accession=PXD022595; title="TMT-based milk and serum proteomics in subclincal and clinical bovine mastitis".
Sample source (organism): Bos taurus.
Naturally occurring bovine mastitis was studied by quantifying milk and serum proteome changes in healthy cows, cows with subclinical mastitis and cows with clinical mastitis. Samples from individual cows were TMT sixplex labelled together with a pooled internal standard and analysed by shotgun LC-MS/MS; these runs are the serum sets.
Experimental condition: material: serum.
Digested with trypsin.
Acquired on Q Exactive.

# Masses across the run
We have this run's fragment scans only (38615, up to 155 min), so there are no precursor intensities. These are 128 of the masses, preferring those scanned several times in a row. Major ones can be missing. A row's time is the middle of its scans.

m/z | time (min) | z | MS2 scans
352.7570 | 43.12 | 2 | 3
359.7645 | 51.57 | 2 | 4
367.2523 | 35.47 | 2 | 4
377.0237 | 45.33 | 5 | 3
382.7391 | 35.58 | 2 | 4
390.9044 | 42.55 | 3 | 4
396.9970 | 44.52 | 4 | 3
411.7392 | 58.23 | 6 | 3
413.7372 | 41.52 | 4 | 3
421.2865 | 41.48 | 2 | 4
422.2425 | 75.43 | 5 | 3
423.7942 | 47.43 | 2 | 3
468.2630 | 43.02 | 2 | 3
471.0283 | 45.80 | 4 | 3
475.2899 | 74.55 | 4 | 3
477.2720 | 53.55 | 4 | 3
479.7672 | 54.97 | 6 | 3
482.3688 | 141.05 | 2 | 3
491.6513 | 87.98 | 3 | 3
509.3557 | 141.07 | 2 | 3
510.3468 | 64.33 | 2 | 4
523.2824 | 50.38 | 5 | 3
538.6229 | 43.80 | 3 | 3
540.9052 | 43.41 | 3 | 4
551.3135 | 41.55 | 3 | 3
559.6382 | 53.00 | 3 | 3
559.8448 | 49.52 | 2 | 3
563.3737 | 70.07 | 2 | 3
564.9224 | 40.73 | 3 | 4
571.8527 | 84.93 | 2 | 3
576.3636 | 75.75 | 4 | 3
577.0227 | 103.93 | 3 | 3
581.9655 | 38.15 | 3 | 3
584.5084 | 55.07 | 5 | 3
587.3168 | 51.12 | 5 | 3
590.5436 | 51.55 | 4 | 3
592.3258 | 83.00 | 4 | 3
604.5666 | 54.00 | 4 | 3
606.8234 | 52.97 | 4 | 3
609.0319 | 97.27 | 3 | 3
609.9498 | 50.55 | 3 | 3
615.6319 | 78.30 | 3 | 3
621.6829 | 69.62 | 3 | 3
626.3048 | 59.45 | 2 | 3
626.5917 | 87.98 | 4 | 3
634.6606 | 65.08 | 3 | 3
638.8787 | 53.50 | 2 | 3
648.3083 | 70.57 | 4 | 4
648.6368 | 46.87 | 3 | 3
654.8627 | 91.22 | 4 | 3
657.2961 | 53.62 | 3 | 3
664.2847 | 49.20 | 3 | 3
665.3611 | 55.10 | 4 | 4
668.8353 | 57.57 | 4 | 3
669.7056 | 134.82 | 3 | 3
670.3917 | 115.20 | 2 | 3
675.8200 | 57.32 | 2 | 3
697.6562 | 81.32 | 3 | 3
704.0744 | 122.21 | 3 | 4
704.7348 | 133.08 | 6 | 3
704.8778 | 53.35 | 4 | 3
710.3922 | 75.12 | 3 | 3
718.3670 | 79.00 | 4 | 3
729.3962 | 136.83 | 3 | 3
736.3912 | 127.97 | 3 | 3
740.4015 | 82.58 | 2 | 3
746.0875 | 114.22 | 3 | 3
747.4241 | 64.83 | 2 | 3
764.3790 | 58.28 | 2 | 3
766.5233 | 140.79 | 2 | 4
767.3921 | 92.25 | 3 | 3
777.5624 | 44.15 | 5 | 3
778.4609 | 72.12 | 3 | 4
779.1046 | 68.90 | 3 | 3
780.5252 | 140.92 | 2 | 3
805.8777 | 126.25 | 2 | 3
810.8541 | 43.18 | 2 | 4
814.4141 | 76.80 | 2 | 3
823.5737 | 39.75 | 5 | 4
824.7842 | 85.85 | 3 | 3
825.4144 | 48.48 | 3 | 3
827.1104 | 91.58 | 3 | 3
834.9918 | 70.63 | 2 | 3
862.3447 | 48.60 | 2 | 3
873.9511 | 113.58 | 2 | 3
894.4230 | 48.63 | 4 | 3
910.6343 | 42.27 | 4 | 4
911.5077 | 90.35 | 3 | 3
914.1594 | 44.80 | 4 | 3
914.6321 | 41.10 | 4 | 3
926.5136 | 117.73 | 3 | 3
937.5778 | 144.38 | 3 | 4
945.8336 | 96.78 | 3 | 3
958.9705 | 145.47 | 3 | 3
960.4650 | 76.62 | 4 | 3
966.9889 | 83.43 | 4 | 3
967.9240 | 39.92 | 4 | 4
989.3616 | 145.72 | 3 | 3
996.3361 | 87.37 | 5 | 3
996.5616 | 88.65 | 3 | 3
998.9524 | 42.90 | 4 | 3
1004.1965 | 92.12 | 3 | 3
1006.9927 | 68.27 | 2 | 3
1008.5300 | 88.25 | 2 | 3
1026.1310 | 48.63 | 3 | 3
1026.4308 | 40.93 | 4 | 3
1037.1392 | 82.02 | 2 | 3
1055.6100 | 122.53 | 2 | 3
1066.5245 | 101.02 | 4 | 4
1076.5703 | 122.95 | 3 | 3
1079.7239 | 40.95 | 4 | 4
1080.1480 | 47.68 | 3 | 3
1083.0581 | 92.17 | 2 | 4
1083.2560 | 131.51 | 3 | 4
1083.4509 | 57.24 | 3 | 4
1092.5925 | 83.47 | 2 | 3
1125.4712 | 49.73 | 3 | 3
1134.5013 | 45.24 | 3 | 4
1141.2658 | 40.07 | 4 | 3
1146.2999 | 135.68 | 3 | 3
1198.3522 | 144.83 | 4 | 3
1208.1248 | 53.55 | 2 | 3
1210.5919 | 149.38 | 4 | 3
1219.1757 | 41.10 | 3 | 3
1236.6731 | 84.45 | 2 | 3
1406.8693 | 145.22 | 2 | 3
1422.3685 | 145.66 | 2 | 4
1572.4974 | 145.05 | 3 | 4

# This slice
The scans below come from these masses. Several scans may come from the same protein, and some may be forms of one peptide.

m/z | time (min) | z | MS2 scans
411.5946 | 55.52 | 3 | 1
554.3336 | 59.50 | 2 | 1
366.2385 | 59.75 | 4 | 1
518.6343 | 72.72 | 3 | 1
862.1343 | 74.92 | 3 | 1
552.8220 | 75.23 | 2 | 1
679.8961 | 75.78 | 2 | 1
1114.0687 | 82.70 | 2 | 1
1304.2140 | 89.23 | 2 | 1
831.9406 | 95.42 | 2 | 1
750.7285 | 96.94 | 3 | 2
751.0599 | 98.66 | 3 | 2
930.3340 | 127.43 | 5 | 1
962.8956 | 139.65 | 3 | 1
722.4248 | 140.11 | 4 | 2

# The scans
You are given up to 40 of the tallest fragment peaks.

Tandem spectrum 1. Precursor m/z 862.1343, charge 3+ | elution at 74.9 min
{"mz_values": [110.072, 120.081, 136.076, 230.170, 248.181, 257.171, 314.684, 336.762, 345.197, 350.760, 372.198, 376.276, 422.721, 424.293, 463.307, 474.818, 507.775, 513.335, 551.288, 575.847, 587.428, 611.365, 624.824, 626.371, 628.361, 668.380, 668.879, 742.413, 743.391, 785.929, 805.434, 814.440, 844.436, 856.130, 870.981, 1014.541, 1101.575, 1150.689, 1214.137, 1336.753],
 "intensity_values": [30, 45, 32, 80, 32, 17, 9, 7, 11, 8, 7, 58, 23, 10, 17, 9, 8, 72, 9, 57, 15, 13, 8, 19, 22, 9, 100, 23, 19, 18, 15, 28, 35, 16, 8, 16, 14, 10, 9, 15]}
Hits:
  (tmt)-K(tmt)IFTSDADFSGITDDHK(tmt) (confident, 99%)
From: a variant or close relative of Serpin A3-7 (SERPINA3-7, A2I7N3)
Interpreted peaks:
imm(H)	110.072
imm(F)	120.081
intact tag	230.170
y2^2	257.171
y3^2	314.684
b2^2	350.760
y4^2	372.198
y1	376.276
y5^2	422.721
b3^2	424.293
b4^2	474.818
y7^2	507.775
y2	513.335
y8^2	551.288
b6^2	575.847
b1	587.428
b7^2	611.365
y9^2	624.824
y3	628.361
b8^2	668.879
b9^2	742.413
y4	743.391
b10^2	785.929
b11-H2O^2	805.434
b11^2	814.440
y5	844.436
precursor-H2O^3	856.130
b12^2	870.981
y7	1014.541
y8	1101.575
b6	1150.689
b8	1336.753

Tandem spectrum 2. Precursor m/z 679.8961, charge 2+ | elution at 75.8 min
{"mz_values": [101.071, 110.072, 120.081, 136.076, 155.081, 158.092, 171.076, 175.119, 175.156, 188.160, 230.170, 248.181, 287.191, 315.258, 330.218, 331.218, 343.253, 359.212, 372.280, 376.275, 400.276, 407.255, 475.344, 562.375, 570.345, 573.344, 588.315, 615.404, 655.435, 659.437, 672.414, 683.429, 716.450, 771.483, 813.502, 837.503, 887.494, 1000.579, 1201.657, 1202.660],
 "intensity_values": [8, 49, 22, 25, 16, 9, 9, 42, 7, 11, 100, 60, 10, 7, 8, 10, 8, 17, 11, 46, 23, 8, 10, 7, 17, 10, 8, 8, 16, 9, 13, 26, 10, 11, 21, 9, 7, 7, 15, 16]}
Hits:
  (tmt)-ELTVVLGQDR (confident, 99%)
From: Coagulation factor XII (F12, P98140)
Interpreted peaks:
imm(Q)	101.071
y1-NH3	158.092
y1	175.119
intact tag	230.170
a1	331.218
b1	359.212
b3	573.344
y5	588.315
b4	672.414
b5	771.483
y8	887.494
y9	1000.579

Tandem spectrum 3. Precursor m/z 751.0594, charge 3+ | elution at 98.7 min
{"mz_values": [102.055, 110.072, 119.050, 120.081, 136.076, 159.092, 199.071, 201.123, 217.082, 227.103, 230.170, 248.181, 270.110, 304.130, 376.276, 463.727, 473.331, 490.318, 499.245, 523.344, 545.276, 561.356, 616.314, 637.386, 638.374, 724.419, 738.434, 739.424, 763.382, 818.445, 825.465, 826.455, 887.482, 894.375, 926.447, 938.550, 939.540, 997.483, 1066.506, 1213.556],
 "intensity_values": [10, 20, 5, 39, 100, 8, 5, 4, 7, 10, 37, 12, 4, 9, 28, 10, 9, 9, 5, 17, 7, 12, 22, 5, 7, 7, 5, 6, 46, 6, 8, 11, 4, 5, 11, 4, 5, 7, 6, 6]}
Hits:
  (tmt)-DAEAFYASEVLSTNFK(tmt) with an M+1 precursor (fairly confident, 85%)
From: Serpin A3-7 (SERPINA3-7, A2I7N3)
Interpreted peaks:
imm(E)	102.055
imm(F)	120.081
imm(Y)	136.076
int(SE-H2O)	199.071
int(LS)	201.123
int(SE)	217.082
intact tag	230.170
y1	376.276
y2	523.344
b3	545.276
b4	616.314
y3	637.386
y4	738.434
b5	763.382
y5	825.465
b6	926.447
y6	938.550
b7	997.483
b8-H2O	1066.506
b9	1213.556

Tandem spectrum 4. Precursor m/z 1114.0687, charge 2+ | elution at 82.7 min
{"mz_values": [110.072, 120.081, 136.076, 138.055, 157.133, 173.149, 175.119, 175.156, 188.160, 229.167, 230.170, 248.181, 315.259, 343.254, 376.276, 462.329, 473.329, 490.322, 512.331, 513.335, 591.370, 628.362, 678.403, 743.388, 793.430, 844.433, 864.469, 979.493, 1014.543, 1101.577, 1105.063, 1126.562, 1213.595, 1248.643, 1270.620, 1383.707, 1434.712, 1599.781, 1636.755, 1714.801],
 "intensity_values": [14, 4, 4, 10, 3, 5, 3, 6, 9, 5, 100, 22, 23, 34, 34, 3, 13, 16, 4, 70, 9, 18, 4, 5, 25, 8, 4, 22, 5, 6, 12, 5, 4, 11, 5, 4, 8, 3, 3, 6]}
Against scan 1, the neutral mass is about 357.26 Da lighter. Shared peaks include that scan's y1, y2, y3, y4, y5, y7 and y8. Shifted by that mass: that scan's b6 to 793.430 (b5 here), b8 to 979.493 (b7 here).
Hits:
  (tmt)-IFTSDADFSGITDDHK(tmt) (confident, 99%)
From: a variant or close relative of Serpin A3-7 (SERPINA3-7, A2I7N3)
Interpreted peaks:
imm(H)	110.072
imm(F)	120.081
intact tag	230.170
a1	315.259
b1	343.254
y1	376.276
a2	462.329
b2	490.322
y2	513.335
b3	591.370
y3	628.362
b4	678.403
y4	743.388
b5	793.430
y5	844.433
b6	864.469
b7	979.493
y7	1014.543
y8	1101.577
precursor-H2O^2	1105.063
b8	1126.562
b9	1213.595
y9	1248.643
b10	1270.620
b11	1383.707
y11	1434.712
b13	1599.781
y13	1636.755
b14	1714.801

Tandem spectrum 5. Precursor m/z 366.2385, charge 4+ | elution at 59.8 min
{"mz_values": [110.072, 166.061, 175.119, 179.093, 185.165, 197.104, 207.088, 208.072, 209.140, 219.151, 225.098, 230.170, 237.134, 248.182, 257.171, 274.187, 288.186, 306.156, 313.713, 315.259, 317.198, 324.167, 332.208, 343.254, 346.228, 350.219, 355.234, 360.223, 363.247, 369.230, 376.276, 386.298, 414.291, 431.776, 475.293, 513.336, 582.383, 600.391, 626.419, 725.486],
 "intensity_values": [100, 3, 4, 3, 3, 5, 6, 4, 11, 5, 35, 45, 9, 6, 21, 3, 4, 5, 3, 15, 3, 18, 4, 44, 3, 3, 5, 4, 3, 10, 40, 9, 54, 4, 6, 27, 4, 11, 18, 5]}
Hits:
  (tmt)-LAVSHVIHK(tmt) (confident, 99%)
From: Serpin A3-7 (SERPINA3-7, A2I7N3)
Interpreted peaks:
imm(H)	110.072
int(SH-CO)	197.104
int(SH-H2O)	207.088
int(HV-CO)	209.140
int(SH)	225.098
intact tag	230.170
int(HV)	237.134
y2^2	257.171
y5^3	288.186
int(VSH-H2O)	306.156
y3^2	313.713
a1	315.259
y6^3	317.198
int(VSH)	324.167
b1	343.254
y7^3	350.219
b5-H2O^2	360.223
y4^2	363.247
b5^2	369.230
y1	376.276
a2	386.298
b2	414.291
y5^2	431.776
y6^2	475.293
y2	513.336
b4-H2O	582.383
b4	600.391
y3	626.419
y4	725.486

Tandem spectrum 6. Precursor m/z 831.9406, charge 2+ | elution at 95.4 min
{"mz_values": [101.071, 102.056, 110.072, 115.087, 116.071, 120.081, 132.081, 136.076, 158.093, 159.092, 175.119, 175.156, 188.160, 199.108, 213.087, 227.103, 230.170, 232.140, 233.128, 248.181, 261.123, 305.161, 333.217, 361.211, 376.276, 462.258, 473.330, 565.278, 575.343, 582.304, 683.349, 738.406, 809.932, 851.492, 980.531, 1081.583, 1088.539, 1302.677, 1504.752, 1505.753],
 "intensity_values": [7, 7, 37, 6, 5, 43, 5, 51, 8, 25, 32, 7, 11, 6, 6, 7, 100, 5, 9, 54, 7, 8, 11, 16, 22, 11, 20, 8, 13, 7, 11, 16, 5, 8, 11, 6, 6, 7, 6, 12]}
Hits:
  (tmt)-MTLYLETPYFR (confident, 99%)
From: Serpin A3-7 (SERPINA3-7, A2I7N3)
Interpreted peaks:
imm(E)	102.056
imm(F)	120.081
imm(Y)	136.076
y1-NH3	158.093
y1	175.119
int(TP)	199.108
intact tag	230.170
int(PY-CO)	233.128
int(PY)	261.123
y2-NH3	305.161
a1	333.217
b1	361.211
b2	462.258
y4-NH3	565.278
b3	575.343
y4	582.304
y5	683.349
b4	738.406
b5	851.492
b6	980.531
b7	1081.583
y8	1088.539
y10	1302.677

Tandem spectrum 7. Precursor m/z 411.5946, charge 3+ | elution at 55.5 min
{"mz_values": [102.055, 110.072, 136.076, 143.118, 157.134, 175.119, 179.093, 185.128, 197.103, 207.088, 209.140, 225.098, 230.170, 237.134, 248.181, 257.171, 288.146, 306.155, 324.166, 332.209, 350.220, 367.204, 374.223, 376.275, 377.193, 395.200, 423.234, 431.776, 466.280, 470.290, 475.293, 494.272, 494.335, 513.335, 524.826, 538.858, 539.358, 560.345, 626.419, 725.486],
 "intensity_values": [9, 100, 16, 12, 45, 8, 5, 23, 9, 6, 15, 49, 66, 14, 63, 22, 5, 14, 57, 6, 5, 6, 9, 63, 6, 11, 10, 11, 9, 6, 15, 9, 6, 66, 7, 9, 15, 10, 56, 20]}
Against scan 5, the neutral mass is about 229.16 Da lighter. Recurring here: scan 5's y1, y2, y2^2, y3, y4, y5^2, y6^2 and y7^3. Moved by the same mass: that scan's b2 to 185.128.
Hits:
  LAVSHVIHK(tmt) (confident, 99%)
From: Serpin A3-7 (SERPINA3-7, A2I7N3)
Interpreted peaks:
imm(H)	110.072
a2	157.134
b2	185.128
int(SH-CO)	197.103
int(SH-H2O)	207.088
int(HV-CO)	209.140
int(SH)	225.098
intact tag	230.170
int(HV)	237.134
y2^2	257.171
int(VSH-H2O)	306.155
int(VSH)	324.166
y7^3	350.220
y1	376.275
int(AVSH)	395.200
int(VSHV)	423.234
y5^2	431.776
y6^2	475.293
y2	513.335
y7^2	524.826
y8^2	560.345
y3	626.419
y4	725.486

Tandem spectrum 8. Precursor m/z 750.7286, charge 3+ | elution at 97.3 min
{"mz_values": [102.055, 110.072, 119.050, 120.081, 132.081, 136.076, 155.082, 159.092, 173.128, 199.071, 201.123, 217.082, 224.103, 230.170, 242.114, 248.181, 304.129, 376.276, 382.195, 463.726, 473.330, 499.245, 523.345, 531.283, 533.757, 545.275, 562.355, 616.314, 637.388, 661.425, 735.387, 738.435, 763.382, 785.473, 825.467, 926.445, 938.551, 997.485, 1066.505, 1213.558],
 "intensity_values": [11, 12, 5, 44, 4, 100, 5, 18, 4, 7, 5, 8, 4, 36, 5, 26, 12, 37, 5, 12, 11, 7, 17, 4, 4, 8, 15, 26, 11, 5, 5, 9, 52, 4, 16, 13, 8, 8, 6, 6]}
Hits:
  (tmt)-DAEAFYASEVLSTNFK(tmt) (confident, 99%)
From: Serpin A3-7 (SERPINA3-7, A2I7N3)
Interpreted peaks:
imm(E)	102.055
imm(F)	120.081
imm(Y)	136.076
int(LS-CO)	173.128
int(SE-H2O)	199.071
int(LS)	201.123
int(SE)	217.082
intact tag	230.170
y1	376.276
y2	523.345
b3	545.275
b4	616.314
y3	637.388
a5	735.387
y4	738.435
b5	763.382
y5	825.467
b6	926.445
y6	938.551
b7	997.485
b8-H2O	1066.505
b9	1213.558

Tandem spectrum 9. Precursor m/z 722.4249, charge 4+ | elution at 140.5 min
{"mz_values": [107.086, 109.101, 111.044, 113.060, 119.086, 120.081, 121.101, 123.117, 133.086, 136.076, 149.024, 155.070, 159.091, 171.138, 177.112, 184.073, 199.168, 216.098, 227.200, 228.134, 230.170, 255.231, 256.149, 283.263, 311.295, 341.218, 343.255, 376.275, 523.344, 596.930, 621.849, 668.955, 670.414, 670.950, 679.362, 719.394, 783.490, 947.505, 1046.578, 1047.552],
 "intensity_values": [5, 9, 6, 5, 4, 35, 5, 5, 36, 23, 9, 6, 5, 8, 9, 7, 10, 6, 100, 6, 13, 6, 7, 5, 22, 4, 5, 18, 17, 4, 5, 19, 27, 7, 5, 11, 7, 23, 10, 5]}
Hits:
  (tmt)-LFNDLDVLTNLILLNYIFFK(tmt) (fairly confident, 90%)
From: Serpin A3-7 (SERPINA3-7, A2I7N3)
Interpreted peaks:
imm(F)	120.081
imm(Y)	136.076
intact tag	230.170
int(NLI)	341.218
b1	343.255
y1	376.275
y2	523.344
y3	670.414
b4	719.394
b6	947.505
b7	1046.578

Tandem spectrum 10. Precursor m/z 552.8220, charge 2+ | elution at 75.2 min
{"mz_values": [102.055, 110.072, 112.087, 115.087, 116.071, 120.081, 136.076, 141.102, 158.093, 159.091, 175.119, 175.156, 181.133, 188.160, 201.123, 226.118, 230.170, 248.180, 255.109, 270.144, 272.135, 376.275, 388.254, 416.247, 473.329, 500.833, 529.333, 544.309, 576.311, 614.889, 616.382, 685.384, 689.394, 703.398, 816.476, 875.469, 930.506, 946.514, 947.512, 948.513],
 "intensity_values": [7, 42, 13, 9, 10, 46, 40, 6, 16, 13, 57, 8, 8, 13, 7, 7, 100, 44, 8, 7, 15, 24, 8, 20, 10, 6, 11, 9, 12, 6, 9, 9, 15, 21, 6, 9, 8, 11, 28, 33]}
Hits:
  (tmt)-WLSSLNR (confident, 98%)
From: Coagulation factor XII (F12, P98140)
Interpreted peaks:
imm(R-NH3)	112.087
y1-NH3	158.093
imm(W)	159.091
y1	175.119
intact tag	230.170
y2-NH3	272.135
a1	388.254
b1	416.247
b2	529.333
precursor-NH3^2	544.309
y5	576.311
b4-H2O	685.384
y6	689.394
b4	703.398
b5	816.476

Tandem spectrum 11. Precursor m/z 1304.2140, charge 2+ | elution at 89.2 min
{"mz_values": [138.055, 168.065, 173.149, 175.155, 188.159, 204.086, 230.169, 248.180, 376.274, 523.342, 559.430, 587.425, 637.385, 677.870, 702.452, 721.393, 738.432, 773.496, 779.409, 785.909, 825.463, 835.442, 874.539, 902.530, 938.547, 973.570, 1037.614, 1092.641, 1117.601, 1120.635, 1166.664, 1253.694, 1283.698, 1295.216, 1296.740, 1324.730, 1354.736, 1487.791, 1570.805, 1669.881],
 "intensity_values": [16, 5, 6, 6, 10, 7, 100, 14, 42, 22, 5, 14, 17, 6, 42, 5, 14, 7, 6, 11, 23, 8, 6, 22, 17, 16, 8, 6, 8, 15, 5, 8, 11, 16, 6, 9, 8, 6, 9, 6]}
Compared with scan 8, this peptide measures about 357.25 Da heavier. Shared peaks include scan 8's y1, y2, y3, y4, y5 and y6. Shifted by that mass: scan 8's b3 to 902.530 (b4 here), b4 to 973.570 (b5 here), b5 to 1120.635 (b6 here), b6 to 1283.698 (b7 here), b7 to 1354.736 (b8 here).
Hits:
  (tmt)-K(tmt)DAEAFYASEVLSTNFK(tmt) (confident, 99%)
From: Serpin A3-7 (SERPINA3-7, A2I7N3)
Interpreted peaks:
intact tag	230.169
y1	376.274
y2	523.342
a1	559.430
b1	587.425
y3	637.385
b8^2	677.870
b2	702.452
b9^2	721.393
y4	738.432
b3	773.496
b10^2	785.909
y5	825.463
b11^2	835.442
a4	874.539
b4	902.530
y6	938.547
b5	973.570
y7	1037.614
a6	1092.641
b6	1120.635
y8	1166.664
y9	1253.694
b7	1283.698
precursor-H2O^2	1295.216
y10	1324.730
b8	1354.736
y11	1487.791
b10	1570.805
b11	1669.881

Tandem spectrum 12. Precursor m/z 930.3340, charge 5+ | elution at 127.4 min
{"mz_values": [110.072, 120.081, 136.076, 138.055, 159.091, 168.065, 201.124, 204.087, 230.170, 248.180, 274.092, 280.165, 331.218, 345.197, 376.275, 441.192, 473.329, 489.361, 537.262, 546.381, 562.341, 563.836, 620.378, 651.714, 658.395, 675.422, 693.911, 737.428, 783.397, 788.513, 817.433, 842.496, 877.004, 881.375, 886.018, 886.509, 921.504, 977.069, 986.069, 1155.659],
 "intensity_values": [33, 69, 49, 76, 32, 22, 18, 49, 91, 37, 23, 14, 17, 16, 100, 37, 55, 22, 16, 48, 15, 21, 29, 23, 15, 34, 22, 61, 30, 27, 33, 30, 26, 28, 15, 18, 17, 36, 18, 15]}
Hits:
  (tmt)-DPNK(tmt)NVIFSPLSISIALAFLSLGAHDHTVTEILEGLK(tmt) (fairly confident, 90%)
From: Serpin A3-7 (SERPINA3-7, A2I7N3)
Interpreted peaks:
imm(H)	110.072
imm(F)	120.081
int(LS)	201.124
intact tag	230.170
b1	345.197
y1	376.275
y2	489.361
y3	546.381
b6^2	563.836
b7^2	620.378
y4-NH3	658.395
y4	675.422
b8^2	693.911
b9^2	737.428
y5	788.513
b11^2	842.496
b12-H2O^2	877.004
b12^2	886.018
b14-H2O^2	977.069
b14^2	986.069

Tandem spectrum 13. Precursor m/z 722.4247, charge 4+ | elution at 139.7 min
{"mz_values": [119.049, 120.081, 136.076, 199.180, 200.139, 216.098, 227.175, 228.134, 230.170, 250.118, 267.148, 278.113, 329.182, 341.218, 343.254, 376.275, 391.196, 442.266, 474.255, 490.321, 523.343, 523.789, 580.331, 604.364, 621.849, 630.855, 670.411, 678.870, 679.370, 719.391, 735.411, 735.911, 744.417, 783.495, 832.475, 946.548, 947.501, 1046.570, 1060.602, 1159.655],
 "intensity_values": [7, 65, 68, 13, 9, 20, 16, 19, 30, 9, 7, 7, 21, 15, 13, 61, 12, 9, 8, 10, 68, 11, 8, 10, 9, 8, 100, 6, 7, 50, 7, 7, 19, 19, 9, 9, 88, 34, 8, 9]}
The same precursor as scan 9. Recurring here: scan 9's b1, b4, b6, b7, y1, y2 and y3.
Hits:
  (tmt)-LFNDLDVLTNLILLNYIFFK(tmt) (confident, 99%)
From: Serpin A3-7 (SERPINA3-7, A2I7N3)
Interpreted peaks:
imm(F)	120.081
imm(Y)	136.076
int(LI-CO)	199.180
int(NL-CO)	200.139
int(TN)	216.098
int(LI)	227.175
int(NL)	228.134
intact tag	230.170
int(NY-CO)	250.118
int(NY)	278.113
int(LTN)	329.182
int(NLI)	341.218
b1	343.254
y1	376.275
int(LNY)	391.196
int(LTNL)	442.266
b2	490.321
y2	523.343
b3	604.364
y3	670.411
b4	719.391
y4	783.495
b5	832.475
b6	947.501
b7	1046.570
y6	1060.602
b8	1159.655

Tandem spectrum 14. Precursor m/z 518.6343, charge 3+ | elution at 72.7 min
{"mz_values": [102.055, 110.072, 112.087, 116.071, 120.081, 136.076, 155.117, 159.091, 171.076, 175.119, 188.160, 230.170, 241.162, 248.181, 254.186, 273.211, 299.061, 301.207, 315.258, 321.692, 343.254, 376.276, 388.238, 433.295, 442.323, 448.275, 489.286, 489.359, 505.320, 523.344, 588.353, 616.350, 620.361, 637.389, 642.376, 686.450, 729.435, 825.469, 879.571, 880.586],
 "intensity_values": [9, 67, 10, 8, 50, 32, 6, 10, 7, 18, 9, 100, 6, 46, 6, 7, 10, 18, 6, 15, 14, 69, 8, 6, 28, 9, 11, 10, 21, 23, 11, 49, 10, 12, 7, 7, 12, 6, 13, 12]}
Against scan 8, the neutral mass is about 696.28 Da lighter. The peaks in common include that scan's y1, y2, y3 and y5. Moved by the same mass: scan 8's b7 to 301.207 (b1 here).
Hits:
  (tmt)-ASEVLSTNFK(tmt) (confident, 99%)
From: Serpin A3-7 (SERPINA3-7, A2I7N3)
Interpreted peaks:
imm(E)	102.055
imm(F)	120.081
intact tag	230.170
a1	273.211
b1	301.207
y1	376.276
b2	388.238
a3	489.286
y2	523.344
a4	588.353
b4	616.350
y3-NH3	620.361
y3	637.389
b5	729.435
y5	825.469

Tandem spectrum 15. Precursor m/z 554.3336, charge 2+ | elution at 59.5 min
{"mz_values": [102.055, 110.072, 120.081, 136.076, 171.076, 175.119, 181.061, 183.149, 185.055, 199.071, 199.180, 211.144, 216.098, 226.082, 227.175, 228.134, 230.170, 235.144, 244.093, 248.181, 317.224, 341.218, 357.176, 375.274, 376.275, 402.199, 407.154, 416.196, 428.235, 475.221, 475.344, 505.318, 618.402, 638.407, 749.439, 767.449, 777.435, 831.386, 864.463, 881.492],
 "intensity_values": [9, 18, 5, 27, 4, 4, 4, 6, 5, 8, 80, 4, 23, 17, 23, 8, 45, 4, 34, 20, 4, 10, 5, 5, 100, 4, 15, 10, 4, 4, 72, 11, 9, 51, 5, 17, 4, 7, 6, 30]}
Hits:
  LINEYVK(tmt) (confident, 99%)
From: Serpin A3-7 (SERPINA3-7, A2I7N3)
Interpreted peaks:
imm(E)	102.055
imm(Y)	136.076
a2	199.180
int(NE-CO)	216.098
int(NE-H2O)	226.082
b2	227.175
int(IN)	228.134
intact tag	230.170
int(NE)	244.093
b3	341.218
int(INE)	357.176
y1	376.275
int(NEY)	407.154
y2	475.344
y3	638.407
y4-H2O	749.439
y4	767.449
y5-NH3	864.463
y5	881.492

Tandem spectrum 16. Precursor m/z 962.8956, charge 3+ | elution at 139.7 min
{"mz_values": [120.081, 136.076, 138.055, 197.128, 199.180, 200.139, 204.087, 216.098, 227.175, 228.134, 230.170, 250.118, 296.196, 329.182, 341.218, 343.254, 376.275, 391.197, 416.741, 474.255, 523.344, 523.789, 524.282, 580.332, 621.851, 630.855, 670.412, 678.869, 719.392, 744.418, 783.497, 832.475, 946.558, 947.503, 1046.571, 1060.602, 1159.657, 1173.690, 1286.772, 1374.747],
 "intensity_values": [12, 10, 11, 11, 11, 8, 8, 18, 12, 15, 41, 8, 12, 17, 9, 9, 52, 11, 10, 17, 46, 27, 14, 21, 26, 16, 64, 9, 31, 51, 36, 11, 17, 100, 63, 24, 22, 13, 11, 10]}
The same neutral mass as scan 13, in a different charge state and at about the same time. Recurring here: that scan's b6, b7, b8, y1, y2, y3, y4 and y6.
Hits:
  (tmt)-LFNDLDVLTNLILLNYIFFK(tmt) (confident, 99%)
From: Serpin A3-7 (SERPINA3-7, A2I7N3)
Interpreted peaks:
imm(F)	120.081
imm(Y)	136.076
int(LI-CO)	199.180
int(NL-CO)	200.139
int(TN)	216.098
int(LI)	227.175
int(NL)	228.134
intact tag	230.170
int(LTN)	329.182
int(NLI)	341.218
b1	343.254
y1	376.275
int(LNY)	391.197
y2	523.344
y3	670.412
b4	719.392
y4	783.497
b5	832.475
y5	946.558
b6	947.503
b7	1046.571
y6	1060.602
b8	1159.657
y7	1173.690
y8	1286.772
b10	1374.747

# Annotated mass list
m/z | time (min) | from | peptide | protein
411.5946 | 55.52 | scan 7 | LAVSHVIHK(tmt) | SERPINA3-7
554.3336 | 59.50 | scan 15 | LINEYVK(tmt) | SERPINA3-7
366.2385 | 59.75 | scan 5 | (tmt)-LAVSHVIHK(tmt) | SERPINA3-7
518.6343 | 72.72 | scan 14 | (tmt)-ASEVLSTNFK(tmt) | SERPINA3-7
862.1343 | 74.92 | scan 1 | (tmt)-K(tmt)IFTSDADFSGITDDHK(tmt) | a variant or close relative of SERPINA3-7
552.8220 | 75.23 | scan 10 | (tmt)-WLSSLNR | F12
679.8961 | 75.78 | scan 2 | (tmt)-ELTVVLGQDR | F12
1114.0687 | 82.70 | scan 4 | (tmt)-IFTSDADFSGITDDHK(tmt) | a variant or close relative of SERPINA3-7
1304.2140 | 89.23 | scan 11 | (tmt)-K(tmt)DAEAFYASEVLSTNFK(tmt) | SERPINA3-7
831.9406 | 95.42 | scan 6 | (tmt)-MTLYLETPYFR | SERPINA3-7
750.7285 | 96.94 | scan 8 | (tmt)-DAEAFYASEVLSTNFK(tmt) | SERPINA3-7
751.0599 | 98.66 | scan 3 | (tmt)-DAEAFYASEVLSTNFK(tmt) with an M+1 precursor | SERPINA3-7
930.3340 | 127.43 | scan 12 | (tmt)-DPNK(tmt)NVIFSPLSISIALAFLSLGAHDHTVTEILEGLK(tmt) | SERPINA3-7
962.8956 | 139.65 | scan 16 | (tmt)-LFNDLDVLTNLILLNYIFFK(tmt) | SERPINA3-7
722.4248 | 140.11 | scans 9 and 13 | (tmt)-LFNDLDVLTNLILLNYIFFK(tmt) | SERPINA3-7

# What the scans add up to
- Scans 1, 3, 4, 5, 6, 7, 8, 9, 11, 12, 13, 14, 15 and 16: 10 peptides of Serpin A3-7 (SERPINA3-7, A2I7N3) or of its close relatives.
- Scans 2 and 10: 2 peptides of Coagulation factor XII (F12, P98140). These scans cover residues 362-368 and 418-427 of its 612 residues.